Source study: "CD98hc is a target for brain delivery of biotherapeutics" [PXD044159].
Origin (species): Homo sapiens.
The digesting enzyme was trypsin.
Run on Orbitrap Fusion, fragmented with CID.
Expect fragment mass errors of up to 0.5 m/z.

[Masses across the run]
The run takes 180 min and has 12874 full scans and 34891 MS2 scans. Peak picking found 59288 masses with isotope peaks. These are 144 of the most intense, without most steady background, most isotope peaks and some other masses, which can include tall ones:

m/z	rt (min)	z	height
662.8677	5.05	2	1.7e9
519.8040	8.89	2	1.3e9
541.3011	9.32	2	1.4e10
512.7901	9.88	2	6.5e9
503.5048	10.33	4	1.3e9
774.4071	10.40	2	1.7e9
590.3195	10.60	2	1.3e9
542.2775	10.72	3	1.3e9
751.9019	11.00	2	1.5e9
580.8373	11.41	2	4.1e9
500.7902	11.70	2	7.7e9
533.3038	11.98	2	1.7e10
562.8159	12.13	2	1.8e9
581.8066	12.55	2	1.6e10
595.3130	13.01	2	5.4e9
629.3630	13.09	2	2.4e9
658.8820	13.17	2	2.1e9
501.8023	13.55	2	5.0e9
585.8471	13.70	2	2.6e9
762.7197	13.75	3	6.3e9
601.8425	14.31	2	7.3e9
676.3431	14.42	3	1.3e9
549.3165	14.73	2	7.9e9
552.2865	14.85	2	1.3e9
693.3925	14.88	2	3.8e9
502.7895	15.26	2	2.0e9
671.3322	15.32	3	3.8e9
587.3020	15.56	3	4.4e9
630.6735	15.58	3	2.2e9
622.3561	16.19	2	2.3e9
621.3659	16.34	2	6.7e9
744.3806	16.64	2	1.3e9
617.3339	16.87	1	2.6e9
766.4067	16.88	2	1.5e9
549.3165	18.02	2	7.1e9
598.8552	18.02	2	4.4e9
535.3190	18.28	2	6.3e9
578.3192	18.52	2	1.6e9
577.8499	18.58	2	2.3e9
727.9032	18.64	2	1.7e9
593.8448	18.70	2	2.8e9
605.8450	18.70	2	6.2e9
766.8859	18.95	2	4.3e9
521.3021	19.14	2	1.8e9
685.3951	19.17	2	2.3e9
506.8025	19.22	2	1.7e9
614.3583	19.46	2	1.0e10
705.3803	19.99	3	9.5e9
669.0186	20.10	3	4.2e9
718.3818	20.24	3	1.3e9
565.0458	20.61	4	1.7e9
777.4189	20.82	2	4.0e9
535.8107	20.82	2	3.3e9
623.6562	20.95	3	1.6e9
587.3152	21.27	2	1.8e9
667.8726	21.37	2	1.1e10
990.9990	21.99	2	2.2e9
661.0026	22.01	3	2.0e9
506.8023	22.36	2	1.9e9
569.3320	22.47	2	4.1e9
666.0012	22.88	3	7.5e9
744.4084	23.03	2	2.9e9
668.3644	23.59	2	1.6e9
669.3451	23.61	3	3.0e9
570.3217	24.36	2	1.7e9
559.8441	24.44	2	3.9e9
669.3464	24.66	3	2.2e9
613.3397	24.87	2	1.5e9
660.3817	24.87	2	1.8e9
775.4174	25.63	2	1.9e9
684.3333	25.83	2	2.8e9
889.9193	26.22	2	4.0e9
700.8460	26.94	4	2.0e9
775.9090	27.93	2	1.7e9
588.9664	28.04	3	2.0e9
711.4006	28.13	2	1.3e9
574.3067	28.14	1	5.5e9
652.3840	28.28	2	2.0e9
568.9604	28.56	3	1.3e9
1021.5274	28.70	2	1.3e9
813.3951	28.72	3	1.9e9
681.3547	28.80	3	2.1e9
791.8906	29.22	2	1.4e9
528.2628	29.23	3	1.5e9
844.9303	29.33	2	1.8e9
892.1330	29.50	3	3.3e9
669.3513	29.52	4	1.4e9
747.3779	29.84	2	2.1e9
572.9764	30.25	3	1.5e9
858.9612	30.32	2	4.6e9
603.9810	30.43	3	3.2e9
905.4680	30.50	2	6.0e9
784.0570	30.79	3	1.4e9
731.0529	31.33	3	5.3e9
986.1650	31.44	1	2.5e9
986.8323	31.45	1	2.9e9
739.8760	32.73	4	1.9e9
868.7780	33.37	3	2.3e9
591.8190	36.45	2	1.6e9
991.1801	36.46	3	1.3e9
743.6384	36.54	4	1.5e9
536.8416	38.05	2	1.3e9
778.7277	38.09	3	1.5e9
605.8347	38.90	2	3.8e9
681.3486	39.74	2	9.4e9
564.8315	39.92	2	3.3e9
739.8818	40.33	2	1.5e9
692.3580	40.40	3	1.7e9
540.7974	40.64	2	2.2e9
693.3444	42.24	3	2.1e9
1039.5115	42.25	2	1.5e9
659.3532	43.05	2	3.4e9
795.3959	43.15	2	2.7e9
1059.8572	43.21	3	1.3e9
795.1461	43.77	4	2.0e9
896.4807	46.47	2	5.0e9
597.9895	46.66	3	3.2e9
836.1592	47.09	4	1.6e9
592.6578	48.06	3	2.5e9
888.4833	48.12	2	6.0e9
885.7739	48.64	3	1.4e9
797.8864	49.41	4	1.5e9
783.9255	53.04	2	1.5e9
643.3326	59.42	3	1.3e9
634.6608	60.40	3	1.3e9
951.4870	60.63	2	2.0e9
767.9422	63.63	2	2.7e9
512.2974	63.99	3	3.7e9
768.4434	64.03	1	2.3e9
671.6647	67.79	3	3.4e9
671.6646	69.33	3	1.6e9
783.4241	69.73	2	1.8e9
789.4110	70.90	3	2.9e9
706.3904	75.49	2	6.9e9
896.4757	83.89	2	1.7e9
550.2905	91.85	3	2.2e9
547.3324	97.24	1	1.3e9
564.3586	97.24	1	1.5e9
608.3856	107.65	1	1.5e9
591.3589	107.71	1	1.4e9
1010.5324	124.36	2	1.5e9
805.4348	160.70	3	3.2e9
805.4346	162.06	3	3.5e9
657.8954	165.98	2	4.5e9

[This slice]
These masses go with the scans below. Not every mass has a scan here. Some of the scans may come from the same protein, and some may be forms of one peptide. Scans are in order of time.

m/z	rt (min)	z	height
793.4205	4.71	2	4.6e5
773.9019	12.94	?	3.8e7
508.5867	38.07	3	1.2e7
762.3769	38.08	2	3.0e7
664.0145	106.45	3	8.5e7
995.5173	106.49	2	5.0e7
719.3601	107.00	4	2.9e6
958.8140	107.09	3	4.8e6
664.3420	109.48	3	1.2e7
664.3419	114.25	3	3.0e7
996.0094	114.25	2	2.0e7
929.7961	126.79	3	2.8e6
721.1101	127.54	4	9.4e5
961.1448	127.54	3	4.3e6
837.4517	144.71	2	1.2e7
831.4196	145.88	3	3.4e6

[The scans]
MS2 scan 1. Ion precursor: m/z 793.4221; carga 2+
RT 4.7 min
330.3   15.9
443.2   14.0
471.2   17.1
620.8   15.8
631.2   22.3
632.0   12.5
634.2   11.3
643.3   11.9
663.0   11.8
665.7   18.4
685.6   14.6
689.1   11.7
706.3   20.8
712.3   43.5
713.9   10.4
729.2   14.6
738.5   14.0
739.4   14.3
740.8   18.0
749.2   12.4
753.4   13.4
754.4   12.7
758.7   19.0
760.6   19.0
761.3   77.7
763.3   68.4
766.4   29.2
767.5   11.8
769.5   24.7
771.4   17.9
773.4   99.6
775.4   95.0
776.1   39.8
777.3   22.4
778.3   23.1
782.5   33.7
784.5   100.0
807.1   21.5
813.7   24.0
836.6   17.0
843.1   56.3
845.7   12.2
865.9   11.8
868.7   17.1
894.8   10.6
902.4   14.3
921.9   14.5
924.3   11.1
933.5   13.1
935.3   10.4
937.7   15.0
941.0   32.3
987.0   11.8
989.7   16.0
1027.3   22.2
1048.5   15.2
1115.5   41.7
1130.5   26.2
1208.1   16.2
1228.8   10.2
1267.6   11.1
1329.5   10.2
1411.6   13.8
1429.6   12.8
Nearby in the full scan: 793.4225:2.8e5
Possible peptides:
- RGGSLPPHTQVHGSR (confidence 99%)
Protein: Basement membrane-specific heparan sulfate proteoglycan core protein (HSPG2, P98160)
Assignments: 1115.5 -> y10, 766.4 -> y7-H2O, 1130.5 -> b11, 471.2 -> b5, 330.3 -> a4, 1429.6 -> y14, 767.5 -> y7-H2O iso1, 1267.6 -> b12, 1228.8 -> y11

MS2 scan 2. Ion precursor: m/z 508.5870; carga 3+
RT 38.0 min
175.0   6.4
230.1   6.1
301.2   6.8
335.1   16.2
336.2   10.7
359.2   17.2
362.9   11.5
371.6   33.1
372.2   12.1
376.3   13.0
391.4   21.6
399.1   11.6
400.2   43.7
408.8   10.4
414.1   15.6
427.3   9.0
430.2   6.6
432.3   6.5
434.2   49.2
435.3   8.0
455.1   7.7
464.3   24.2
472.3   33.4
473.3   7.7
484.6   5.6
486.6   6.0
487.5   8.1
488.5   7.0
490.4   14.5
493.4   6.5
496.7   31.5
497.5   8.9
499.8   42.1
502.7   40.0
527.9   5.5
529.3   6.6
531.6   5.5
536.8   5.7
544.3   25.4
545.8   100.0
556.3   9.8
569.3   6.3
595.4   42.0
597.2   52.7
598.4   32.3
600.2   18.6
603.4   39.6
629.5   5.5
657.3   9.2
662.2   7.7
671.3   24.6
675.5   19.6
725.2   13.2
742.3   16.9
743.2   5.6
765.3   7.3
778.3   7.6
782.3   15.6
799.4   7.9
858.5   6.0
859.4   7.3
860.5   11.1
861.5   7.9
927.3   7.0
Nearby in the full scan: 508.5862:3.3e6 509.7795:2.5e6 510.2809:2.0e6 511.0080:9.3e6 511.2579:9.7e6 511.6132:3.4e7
Possible peptides:
- [TMT6plex]-ASPADAGQYVC[Carbamidomethyl]R (confidence 99%)
Protein: Basement membrane-specific heparan sulfate proteoglycan core protein (HSPG2, P98160)
Assignments: 545.8 -> b9 2+, 597.2 -> y4, 434.2 -> y3, 400.2 -> b7 2+, 595.4 -> b10 2+, 502.7 -> prec-H2O 3+, 371.6 -> b6 2+, 671.3 -> b5, 464.3 -> b8 2+, 391.4 -> b7-H2O 2+ or y6 2+, 675.5 -> b11 2+, 742.3 -> b6, 335.1 -> y2, 782.3 -> y6, 725.2 -> y5, 556.3 -> b4, 427.3 -> y7 2+, 435.3 -> y3 iso1, 799.4 -> b7, 765.3 -> y6-NH3, 927.3 -> b8, 301.2 -> b1, 175.0 -> y1, 536.8 -> b9-H2O 2+, 484.6 -> y8 2+, 743.2 -> b6 iso1

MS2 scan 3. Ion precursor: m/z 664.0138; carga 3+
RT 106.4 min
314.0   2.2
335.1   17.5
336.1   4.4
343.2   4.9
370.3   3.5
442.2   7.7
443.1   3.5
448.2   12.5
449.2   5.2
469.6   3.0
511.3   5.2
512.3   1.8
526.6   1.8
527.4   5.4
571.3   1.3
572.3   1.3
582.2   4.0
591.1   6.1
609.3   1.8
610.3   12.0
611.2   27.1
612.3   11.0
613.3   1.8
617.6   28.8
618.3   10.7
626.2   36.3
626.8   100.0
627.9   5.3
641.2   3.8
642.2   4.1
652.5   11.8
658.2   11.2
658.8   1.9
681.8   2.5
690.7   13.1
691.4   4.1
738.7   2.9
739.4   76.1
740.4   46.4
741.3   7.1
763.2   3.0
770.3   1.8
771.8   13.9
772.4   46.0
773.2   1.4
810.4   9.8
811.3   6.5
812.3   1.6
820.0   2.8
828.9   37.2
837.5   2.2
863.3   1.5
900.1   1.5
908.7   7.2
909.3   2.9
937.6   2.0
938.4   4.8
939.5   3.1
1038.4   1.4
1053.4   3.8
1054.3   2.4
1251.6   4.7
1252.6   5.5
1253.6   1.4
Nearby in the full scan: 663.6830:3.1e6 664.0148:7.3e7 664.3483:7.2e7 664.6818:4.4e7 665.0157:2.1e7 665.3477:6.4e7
Possible peptides:
- [TMT6plex]-LPAVEPTDQAQYLC[Carbamidomethyl]R (confidence 99%)
Protein: Basement membrane-specific heparan sulfate proteoglycan core protein (HSPG2, P98160)
Assignments: 739.4 -> b5 or y5, 828.9 -> b13 2+, 626.2 -> y10 2+ or b10 2+, 617.6 -> b10-H2O 2+ or y10-H2O 2+, 611.2 -> y4, 335.1 -> y2, 771.8 -> b12 2+, 690.7 -> y11 2+, 448.2 -> y3, 610.3 -> b4, 658.2 -> prec-H2O 3+, 612.3 -> y4 iso1, 810.4 -> y6, 811.3 -> y6 iso1, 449.2 -> y3 iso1, 511.3 -> b3, 343.2 -> b1, 938.4 -> y7, 1053.4 -> y8, 939.5 -> y7 iso1, 1054.3 -> y8 iso1, 937.6 -> b7, 512.3 -> b3 iso1

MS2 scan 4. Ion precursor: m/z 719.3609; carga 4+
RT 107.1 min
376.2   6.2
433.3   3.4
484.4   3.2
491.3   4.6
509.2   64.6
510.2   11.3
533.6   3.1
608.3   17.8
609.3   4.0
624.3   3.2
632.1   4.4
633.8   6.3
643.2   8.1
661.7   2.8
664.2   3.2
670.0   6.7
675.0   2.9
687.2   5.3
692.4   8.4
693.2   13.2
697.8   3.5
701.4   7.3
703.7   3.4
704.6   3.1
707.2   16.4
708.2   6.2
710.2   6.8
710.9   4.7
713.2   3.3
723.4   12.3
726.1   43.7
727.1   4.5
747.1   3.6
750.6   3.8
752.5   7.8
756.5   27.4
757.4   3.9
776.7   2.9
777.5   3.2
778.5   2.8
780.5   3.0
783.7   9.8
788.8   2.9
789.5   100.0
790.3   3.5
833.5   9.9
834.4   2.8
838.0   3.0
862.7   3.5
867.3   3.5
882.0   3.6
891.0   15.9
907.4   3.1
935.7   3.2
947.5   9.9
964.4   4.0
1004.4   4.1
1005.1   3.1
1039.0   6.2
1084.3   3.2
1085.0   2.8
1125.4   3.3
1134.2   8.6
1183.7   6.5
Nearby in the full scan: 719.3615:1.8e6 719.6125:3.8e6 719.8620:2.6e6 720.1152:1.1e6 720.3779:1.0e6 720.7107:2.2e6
Possible peptides:
- [TMT6plex]-IEPSSSHVAEGQTLDLNC[Carbamidomethyl]VVPGQAH (confidence 99%)
Protein: Basement membrane-specific heparan sulfate proteoglycan core protein (HSPG2, P98160)
Assignments: 509.2 -> y5, 726.1 -> b12 2+, 608.3 -> y6, 707.2 -> y7, 891.0 -> b15 2+, 510.2 -> y5 iso1, 833.5 -> b14 2+, 947.5 -> b16 2+, 1134.2 -> b19 2+, 1183.7 -> b20 2+, 708.2 -> y7 iso1, 609.3 -> y6 iso1, 867.3 -> y8

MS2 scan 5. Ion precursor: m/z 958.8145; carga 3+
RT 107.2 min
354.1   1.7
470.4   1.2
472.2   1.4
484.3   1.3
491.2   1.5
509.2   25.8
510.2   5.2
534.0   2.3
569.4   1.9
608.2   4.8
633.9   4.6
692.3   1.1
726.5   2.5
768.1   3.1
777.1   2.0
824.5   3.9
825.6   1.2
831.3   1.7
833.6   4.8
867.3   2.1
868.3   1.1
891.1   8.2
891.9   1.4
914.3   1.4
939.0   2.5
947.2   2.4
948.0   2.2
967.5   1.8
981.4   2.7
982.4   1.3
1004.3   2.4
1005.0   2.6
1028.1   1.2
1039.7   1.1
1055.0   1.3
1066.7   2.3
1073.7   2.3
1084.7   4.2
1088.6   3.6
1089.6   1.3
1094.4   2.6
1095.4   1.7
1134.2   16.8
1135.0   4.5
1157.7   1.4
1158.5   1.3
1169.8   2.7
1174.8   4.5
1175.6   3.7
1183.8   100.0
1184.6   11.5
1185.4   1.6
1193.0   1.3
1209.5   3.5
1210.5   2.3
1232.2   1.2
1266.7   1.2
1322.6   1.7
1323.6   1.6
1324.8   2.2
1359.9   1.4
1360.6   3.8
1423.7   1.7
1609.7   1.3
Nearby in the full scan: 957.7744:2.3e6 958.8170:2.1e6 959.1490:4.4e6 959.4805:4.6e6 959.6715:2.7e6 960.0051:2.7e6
Same neutral mass as scan 4, at another charge and at about the same time. Recurring here: that scan's b12 2+, b14 2+, b15 2+, b19 2+, b20 2+, y5, y6 and y8.
Possible peptides:
- [TMT6plex]-IEPSSSHVAEGQTLDLNC[Carbamidomethyl]VVPGQAH (confidence 99%)
Protein: Basement membrane-specific heparan sulfate proteoglycan core protein (HSPG2, P98160)
Assignments: 1183.8 -> b20 2+, 509.2 -> y5, 1134.2 -> b19 2+, 891.1 -> b15 2+, 510.2 -> y5 iso1, 833.6 -> b14 2+, 608.2 -> y6, 633.9 -> b10 2+, 824.5 -> b14-H2O 2+, 1360.6 -> b24 2+, 1209.5 -> y11, 981.4 -> y9, 1094.4 -> y10, 1005.0 -> b17 2+, 726.5 -> b12 2+, 1210.5 -> y11 iso1, 1324.8 -> b23 2+, 867.3 -> y8, 1423.7 -> y13, 1322.6 -> y12, 1095.4 -> y10 iso1, 982.4 -> y9 iso1, 868.3 -> y8 iso1

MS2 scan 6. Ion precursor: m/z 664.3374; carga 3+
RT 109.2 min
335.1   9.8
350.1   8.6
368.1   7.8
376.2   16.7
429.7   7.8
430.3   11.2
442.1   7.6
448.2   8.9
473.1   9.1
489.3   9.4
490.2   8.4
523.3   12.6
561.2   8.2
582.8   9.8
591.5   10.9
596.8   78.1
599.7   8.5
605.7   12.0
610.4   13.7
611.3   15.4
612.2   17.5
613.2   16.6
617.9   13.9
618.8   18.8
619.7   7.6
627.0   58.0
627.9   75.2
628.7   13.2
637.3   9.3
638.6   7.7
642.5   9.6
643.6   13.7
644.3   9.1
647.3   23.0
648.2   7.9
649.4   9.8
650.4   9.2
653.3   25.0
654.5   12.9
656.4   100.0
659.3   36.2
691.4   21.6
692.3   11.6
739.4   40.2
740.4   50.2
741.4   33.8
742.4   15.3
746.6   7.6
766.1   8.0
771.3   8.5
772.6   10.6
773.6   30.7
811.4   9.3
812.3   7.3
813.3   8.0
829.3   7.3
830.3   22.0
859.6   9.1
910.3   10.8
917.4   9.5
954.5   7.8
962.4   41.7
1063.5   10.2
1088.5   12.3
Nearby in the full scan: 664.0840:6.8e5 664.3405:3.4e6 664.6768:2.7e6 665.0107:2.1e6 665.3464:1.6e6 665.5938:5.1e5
Possible peptides: unassigned

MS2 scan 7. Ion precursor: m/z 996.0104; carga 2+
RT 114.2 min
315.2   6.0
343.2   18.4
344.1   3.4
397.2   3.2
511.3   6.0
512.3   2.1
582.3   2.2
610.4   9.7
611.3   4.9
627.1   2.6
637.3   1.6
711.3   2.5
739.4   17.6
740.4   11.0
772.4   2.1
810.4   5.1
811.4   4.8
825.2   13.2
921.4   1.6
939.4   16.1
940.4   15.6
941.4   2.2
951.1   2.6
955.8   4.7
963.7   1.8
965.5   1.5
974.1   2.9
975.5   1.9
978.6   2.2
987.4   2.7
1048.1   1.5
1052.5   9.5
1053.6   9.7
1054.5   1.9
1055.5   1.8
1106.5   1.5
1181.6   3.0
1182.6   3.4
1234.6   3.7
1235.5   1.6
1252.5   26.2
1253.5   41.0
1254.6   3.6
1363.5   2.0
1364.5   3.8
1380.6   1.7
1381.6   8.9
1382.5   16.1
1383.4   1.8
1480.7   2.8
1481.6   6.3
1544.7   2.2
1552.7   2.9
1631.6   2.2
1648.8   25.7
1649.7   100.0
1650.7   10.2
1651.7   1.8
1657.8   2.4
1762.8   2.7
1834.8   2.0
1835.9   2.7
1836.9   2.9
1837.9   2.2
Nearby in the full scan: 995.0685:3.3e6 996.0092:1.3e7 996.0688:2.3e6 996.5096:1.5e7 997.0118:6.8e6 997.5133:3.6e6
Compared with scan 3, this peptide measures about 0.99 Da heavier. Shared peaks include scan 3's b1, b3, b4 and y4.
Possible peptides:
- [TMT6plex]-LPAVEPTDQAQ[Deamidated]YLC[Carbamidomethyl]R (confidence 90%)
- [TMT6plex]-LPAVEPTDQ[Deamidated]AQYLC[Carbamidomethyl]R (confidence 5%)
The fragments leave the site open.
Protein: Basement membrane-specific heparan sulfate proteoglycan core protein (HSPG2, P98160)
Assignments for the leading candidate: 1252.5 -> y10, 1648.8 -> y14, 343.2 -> b1, 739.4 -> b5, 939.4 -> y7, 825.2 -> y14 2+, 610.4 -> b4, 1052.5 -> b8, 1381.6 -> y11, 511.3 -> b3, 315.2 -> a1, 611.3 -> y4, 811.4 -> y6, 1364.5 -> y11-NH3, 1234.6 -> b10-NH3, 1480.7 -> y12, 627.1 -> y10 2+, 711.3 -> a5, 1631.6 -> y14-NH3, 512.3 -> b3 iso1, 921.4 -> y7-H2O

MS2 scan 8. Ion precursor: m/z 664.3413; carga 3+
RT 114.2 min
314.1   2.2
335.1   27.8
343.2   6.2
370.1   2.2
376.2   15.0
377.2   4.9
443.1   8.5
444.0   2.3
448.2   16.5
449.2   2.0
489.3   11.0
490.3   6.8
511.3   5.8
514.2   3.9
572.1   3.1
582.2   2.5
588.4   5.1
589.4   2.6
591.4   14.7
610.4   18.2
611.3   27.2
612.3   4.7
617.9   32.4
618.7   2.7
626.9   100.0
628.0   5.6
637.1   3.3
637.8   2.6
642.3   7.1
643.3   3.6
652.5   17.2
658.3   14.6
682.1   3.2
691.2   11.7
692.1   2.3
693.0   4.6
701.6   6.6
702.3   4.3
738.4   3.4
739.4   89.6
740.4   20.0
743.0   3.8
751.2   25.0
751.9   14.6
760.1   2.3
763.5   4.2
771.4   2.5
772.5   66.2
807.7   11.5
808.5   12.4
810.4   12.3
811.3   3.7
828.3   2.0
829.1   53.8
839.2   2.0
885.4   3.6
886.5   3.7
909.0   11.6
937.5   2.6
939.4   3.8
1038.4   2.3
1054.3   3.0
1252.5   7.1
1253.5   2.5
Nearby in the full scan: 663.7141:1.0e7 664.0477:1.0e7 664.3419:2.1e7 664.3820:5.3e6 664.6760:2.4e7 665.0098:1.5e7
Same neutral mass as scan 7, at another charge and at about the same time. Recurring here: scan 7's b1, b3, b4, b5, y4, y7, y10 and y10 2+.
Possible peptides:
- [TMT6plex]-LPAVEPTDQAQ[Deamidated]YLC[Carbamidomethyl]R (confidence 80%)
- [TMT6plex]-LPAVEPTDQ[Deamidated]AQYLC[Carbamidomethyl]R (confidence 15%)
The fragments leave the site open.
Protein: Basement membrane-specific heparan sulfate proteoglycan core protein (HSPG2, P98160)
Assignments for the leading candidate: 626.9 -> y10 2+, 739.4 -> b5, 772.5 -> b12 2+, 829.1 -> b13 2+, 335.1 -> y2, 611.3 -> y4, 610.4 -> b4, 448.2 -> y3, 658.3 -> prec-H2O 3+, 808.5 -> a6, 691.2 -> b11 2+ or y11 2+, 909.0 -> b14 2+, 1252.5 -> y10, 343.2 -> b1, 511.3 -> b3, 612.3 -> y4 iso1, 939.4 -> y7, 1054.3 -> y8, 937.5 -> b7, 1253.5 -> y10 iso1, 449.2 -> y3 iso1

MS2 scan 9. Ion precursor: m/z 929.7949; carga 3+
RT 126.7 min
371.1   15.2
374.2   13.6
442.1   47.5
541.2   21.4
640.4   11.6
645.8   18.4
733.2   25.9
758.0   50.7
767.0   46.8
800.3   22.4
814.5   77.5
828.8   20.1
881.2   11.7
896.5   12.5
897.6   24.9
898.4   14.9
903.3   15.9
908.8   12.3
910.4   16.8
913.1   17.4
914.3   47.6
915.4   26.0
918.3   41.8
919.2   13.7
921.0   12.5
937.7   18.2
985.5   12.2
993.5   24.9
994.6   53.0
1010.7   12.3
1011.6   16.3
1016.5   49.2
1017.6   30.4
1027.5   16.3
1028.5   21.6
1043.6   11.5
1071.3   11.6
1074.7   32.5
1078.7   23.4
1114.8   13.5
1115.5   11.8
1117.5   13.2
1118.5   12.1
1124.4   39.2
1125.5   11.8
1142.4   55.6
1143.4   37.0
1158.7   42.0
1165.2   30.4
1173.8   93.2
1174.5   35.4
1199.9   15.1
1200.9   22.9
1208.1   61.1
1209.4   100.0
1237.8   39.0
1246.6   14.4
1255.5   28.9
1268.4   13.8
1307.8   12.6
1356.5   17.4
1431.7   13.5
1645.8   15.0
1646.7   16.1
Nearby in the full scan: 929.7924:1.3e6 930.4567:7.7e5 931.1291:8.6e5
Possible peptides:
- [TMT6plex]-IESSSPSVTEGQTLDLNC[Carbamidomethyl]VVAGSAH (confidence 99%)
Protein: Basement membrane-specific heparan sulfate proteoglycan core protein (HSPG2, P98160)
Assignments: 1209.4 -> b21 2+, 1173.8 -> b20 2+, 814.5 -> b14-H2O 2+, 1142.4 -> y11, 994.6 -> b17 2+, 758.0 -> b13-H2O 2+, 1016.5 -> b8, 914.3 -> y9, 442.1 -> y5, 767.0 -> b13 2+, 1158.7 -> y23 2+, 1124.4 -> b19 2+ or y11-H2O, 1237.8 -> b22 2+, 1143.4 -> y11 iso1, 1074.7 -> b18 2+, 1017.6 -> b8 iso1, 1255.5 -> y12, 915.4 -> y9 iso1, 733.2 -> b5, 800.3 -> y8, 1028.5 -> y20 2+, 541.2 -> y6, 937.7 -> b16 2+, 1356.5 -> y13, 1027.5 -> y10, 1646.7 -> b14 iso1, 371.1 -> y4, 1645.8 -> b14, 1246.6 -> b10, 1431.7 -> b12, 1114.8 -> y22 2+ or b19-H2O 2+, 1117.5 -> b9, 1307.8 -> b24-H2O 2+, 985.5 -> b17-H2O 2+, 881.2 -> b15 2+, 640.4 -> y7, 1071.3 -> y21 2+

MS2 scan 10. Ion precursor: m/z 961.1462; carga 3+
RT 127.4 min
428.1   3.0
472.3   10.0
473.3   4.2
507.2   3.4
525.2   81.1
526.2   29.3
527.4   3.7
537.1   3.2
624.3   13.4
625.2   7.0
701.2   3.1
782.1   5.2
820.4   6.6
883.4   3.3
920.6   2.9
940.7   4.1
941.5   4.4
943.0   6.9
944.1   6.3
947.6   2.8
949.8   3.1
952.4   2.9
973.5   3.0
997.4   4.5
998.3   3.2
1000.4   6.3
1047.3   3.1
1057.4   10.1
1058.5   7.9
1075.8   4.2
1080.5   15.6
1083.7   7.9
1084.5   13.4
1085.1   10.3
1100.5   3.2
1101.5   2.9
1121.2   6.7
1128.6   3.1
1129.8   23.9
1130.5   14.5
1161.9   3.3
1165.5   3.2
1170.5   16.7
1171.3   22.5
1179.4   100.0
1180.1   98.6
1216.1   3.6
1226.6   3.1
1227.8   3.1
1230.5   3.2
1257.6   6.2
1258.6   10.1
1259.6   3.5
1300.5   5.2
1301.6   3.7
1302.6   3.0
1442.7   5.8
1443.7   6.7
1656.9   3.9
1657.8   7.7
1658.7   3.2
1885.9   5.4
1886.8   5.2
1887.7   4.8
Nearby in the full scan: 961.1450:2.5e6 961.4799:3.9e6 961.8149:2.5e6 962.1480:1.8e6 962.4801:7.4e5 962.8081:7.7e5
Possible peptides:
- [TMT6plex]-IEPSSSQVAEGQTLDLNC[Carbamidomethyl]VVPGQSH (confidence 90%)
Protein: Basement membrane-specific heparan sulfate proteoglycan core protein (HSPG2, P98160)
Assignments: 1179.4 -> b20 2+, 525.2 -> y5, 526.2 -> y5 iso1, 1129.8 -> b19 2+, 1170.5 -> b20-H2O 2+ or b20-NH3 2+, 1080.5 -> b18 2+, 624.3 -> y6, 1057.4 -> b8, 472.3 -> b2, 1058.5 -> b8 iso1, 625.2 -> y6 iso1, 943.0 -> b16 2+, 1257.6 -> b10, 1442.7 -> b12, 997.4 -> y9, 941.5 -> b7-NH3, 473.3 -> b2 iso1, 1656.9 -> b14, 507.2 -> y5-H2O, 883.4 -> y8, 998.3 -> y9 iso1, 1227.8 -> b21 2+, 1128.6 -> b9, 428.1 -> y4

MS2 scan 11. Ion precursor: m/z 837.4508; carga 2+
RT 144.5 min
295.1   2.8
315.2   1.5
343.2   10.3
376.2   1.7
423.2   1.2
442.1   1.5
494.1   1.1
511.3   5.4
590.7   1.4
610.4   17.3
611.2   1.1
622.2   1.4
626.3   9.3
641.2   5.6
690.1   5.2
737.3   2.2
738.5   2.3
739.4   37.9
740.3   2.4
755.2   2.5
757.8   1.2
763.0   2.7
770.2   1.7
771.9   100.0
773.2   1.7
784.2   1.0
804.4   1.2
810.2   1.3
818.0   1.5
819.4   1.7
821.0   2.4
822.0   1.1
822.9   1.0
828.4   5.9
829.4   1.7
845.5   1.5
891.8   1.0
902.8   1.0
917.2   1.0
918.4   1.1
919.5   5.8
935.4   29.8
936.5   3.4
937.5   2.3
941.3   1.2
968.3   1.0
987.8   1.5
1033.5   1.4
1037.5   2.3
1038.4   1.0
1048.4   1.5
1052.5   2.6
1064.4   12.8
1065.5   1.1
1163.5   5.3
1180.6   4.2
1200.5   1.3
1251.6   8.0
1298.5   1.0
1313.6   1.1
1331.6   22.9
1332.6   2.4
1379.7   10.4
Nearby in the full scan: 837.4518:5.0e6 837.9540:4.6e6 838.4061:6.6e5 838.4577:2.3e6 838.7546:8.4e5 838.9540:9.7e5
Compared with scan 3, the neutral mass is about 316.13 Da lighter. The peaks in common include that scan's b1, b3, b4 and b7. Shifted by that mass: that scan's y4 to 295.1 (y2 here), y8 to 737.3 (y6 here).
Possible peptides:
- [TMT6plex]-LPAVEPTDQAQYL (confidence 99%)
Protein: Basement membrane-specific heparan sulfate proteoglycan core protein (HSPG2, P98160)
Assignments: 739.4 -> b5, 935.4 -> y8, 1331.6 -> y12, 610.4 -> b4, 1064.4 -> y9, 1379.7 -> b11, 343.2 -> b1, 1251.6 -> b10, 828.4 -> prec-H2O 2+, 919.5 -> b7-H2O, 511.3 -> b3, 1180.6 -> b9, 936.5 -> y8 iso1, 295.1 -> y2, 1052.5 -> b8, 740.3 -> b5 iso1, 1332.6 -> y12 iso1, 937.5 -> b7, 737.3 -> y6, 1065.5 -> y9 iso1, 611.2 -> b4 iso1

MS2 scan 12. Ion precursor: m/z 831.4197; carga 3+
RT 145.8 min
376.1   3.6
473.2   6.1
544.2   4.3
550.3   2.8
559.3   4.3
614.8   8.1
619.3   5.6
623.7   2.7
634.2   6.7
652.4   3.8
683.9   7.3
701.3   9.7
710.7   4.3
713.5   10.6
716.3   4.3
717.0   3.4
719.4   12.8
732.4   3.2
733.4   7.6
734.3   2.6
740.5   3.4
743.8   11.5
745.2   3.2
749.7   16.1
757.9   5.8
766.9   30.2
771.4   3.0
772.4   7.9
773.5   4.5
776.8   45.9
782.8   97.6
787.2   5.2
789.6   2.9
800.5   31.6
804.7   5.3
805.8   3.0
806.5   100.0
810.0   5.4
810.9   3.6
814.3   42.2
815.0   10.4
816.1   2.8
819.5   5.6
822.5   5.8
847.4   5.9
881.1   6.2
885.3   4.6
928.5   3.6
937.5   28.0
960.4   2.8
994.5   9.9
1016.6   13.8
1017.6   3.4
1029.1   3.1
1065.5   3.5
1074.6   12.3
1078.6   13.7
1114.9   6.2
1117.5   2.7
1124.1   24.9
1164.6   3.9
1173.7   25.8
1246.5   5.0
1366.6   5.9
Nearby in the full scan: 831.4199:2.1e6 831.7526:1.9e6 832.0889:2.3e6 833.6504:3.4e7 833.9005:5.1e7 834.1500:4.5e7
Against scan 9, this peptide measures about 295.13 Da lighter. Shared peaks include scan 9's b8, b9, b13 2+, b15 2+, b16 2+, b17 2+, b18 2+ and b20 2+. Moved by the same mass: scan 9's y9 to 619.3 (y6 here), y10 to 732.4 (y7 here), y11 to 847.4 (y8 here), y12 to 960.4 (y9 here).
Possible peptides:
- [TMT6plex]-IESSSPSVTEGQTLDLNC[Carbamidomethyl]VVAG (confidence 90%)
Protein: Basement membrane-specific heparan sulfate proteoglycan core protein (HSPG2, P98160)
Assignments: 814.3 -> b14-H2O 2+, 766.9 -> b13 2+, 937.5 -> b16 2+, 1173.7 -> b20 2+, 1124.1 -> b19 2+, 1016.6 -> b8, 1074.6 -> b18 2+, 994.5 -> b17 2+, 614.8 -> y12-H2O 2+ or b10-H2O 2+, 733.4 -> b5, 881.1 -> b15 2+, 847.4 -> y8, 619.3 -> y6, 559.3 -> b3, 652.4 -> b11 2+, 1017.6 -> b8 iso1, 732.4 -> y7, 960.4 -> y9, 1117.5 -> b9, 734.3 -> b5 iso1

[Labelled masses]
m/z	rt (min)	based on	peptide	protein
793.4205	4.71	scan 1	RGGSLPPHTQVHGSR	HSPG2
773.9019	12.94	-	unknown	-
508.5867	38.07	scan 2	[TMT6plex]-ASPADAGQYVC[Carbamidomethyl]R	HSPG2
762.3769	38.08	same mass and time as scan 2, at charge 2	[TMT6plex]-ASPADAGQYVC[Carbamidomethyl]R	HSPG2
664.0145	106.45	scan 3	[TMT6plex]-LPAVEPTDQAQYLC[Carbamidomethyl]R	HSPG2
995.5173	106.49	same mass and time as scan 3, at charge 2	[TMT6plex]-LPAVEPTDQAQYLC[Carbamidomethyl]R	HSPG2
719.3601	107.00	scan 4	[TMT6plex]-IEPSSSHVAEGQTLDLNC[Carbamidomethyl]VVPGQAH	HSPG2
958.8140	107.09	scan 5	[TMT6plex]-IEPSSSHVAEGQTLDLNC[Carbamidomethyl]VVPGQAH	HSPG2
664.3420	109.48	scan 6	unknown	-
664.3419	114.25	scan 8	[TMT6plex]-LPAVEPTDQAQ[Deamidated]YLC[Carbamidomethyl]R (site uncertain)	HSPG2
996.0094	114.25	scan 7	[TMT6plex]-LPAVEPTDQAQ[Deamidated]YLC[Carbamidomethyl]R (site uncertain)	HSPG2
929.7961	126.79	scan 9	[TMT6plex]-IESSSPSVTEGQTLDLNC[Carbamidomethyl]VVAGSAH	HSPG2
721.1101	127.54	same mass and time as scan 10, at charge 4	[TMT6plex]-IEPSSSQVAEGQTLDLNC[Carbamidomethyl]VVPGQSH	HSPG2
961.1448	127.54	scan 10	[TMT6plex]-IEPSSSQVAEGQTLDLNC[Carbamidomethyl]VVPGQSH	HSPG2
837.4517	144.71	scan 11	[TMT6plex]-LPAVEPTDQAQYL	HSPG2
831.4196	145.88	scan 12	[TMT6plex]-IESSSPSVTEGQTLDLNC[Carbamidomethyl]VVAG	HSPG2

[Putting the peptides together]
- Scans 1, 2, 3, 4, 5, 7, 8, 9, 10, 11 and 12: 8 peptides of Basement membrane-specific heparan sulfate proteoglycan core protein (HSPG2, P98160). These scans cover residues 1920-1934, 2055-2079, 2087-2101, 2156-2180, 2301-2312 and 2345-2369 of its 4391 residues.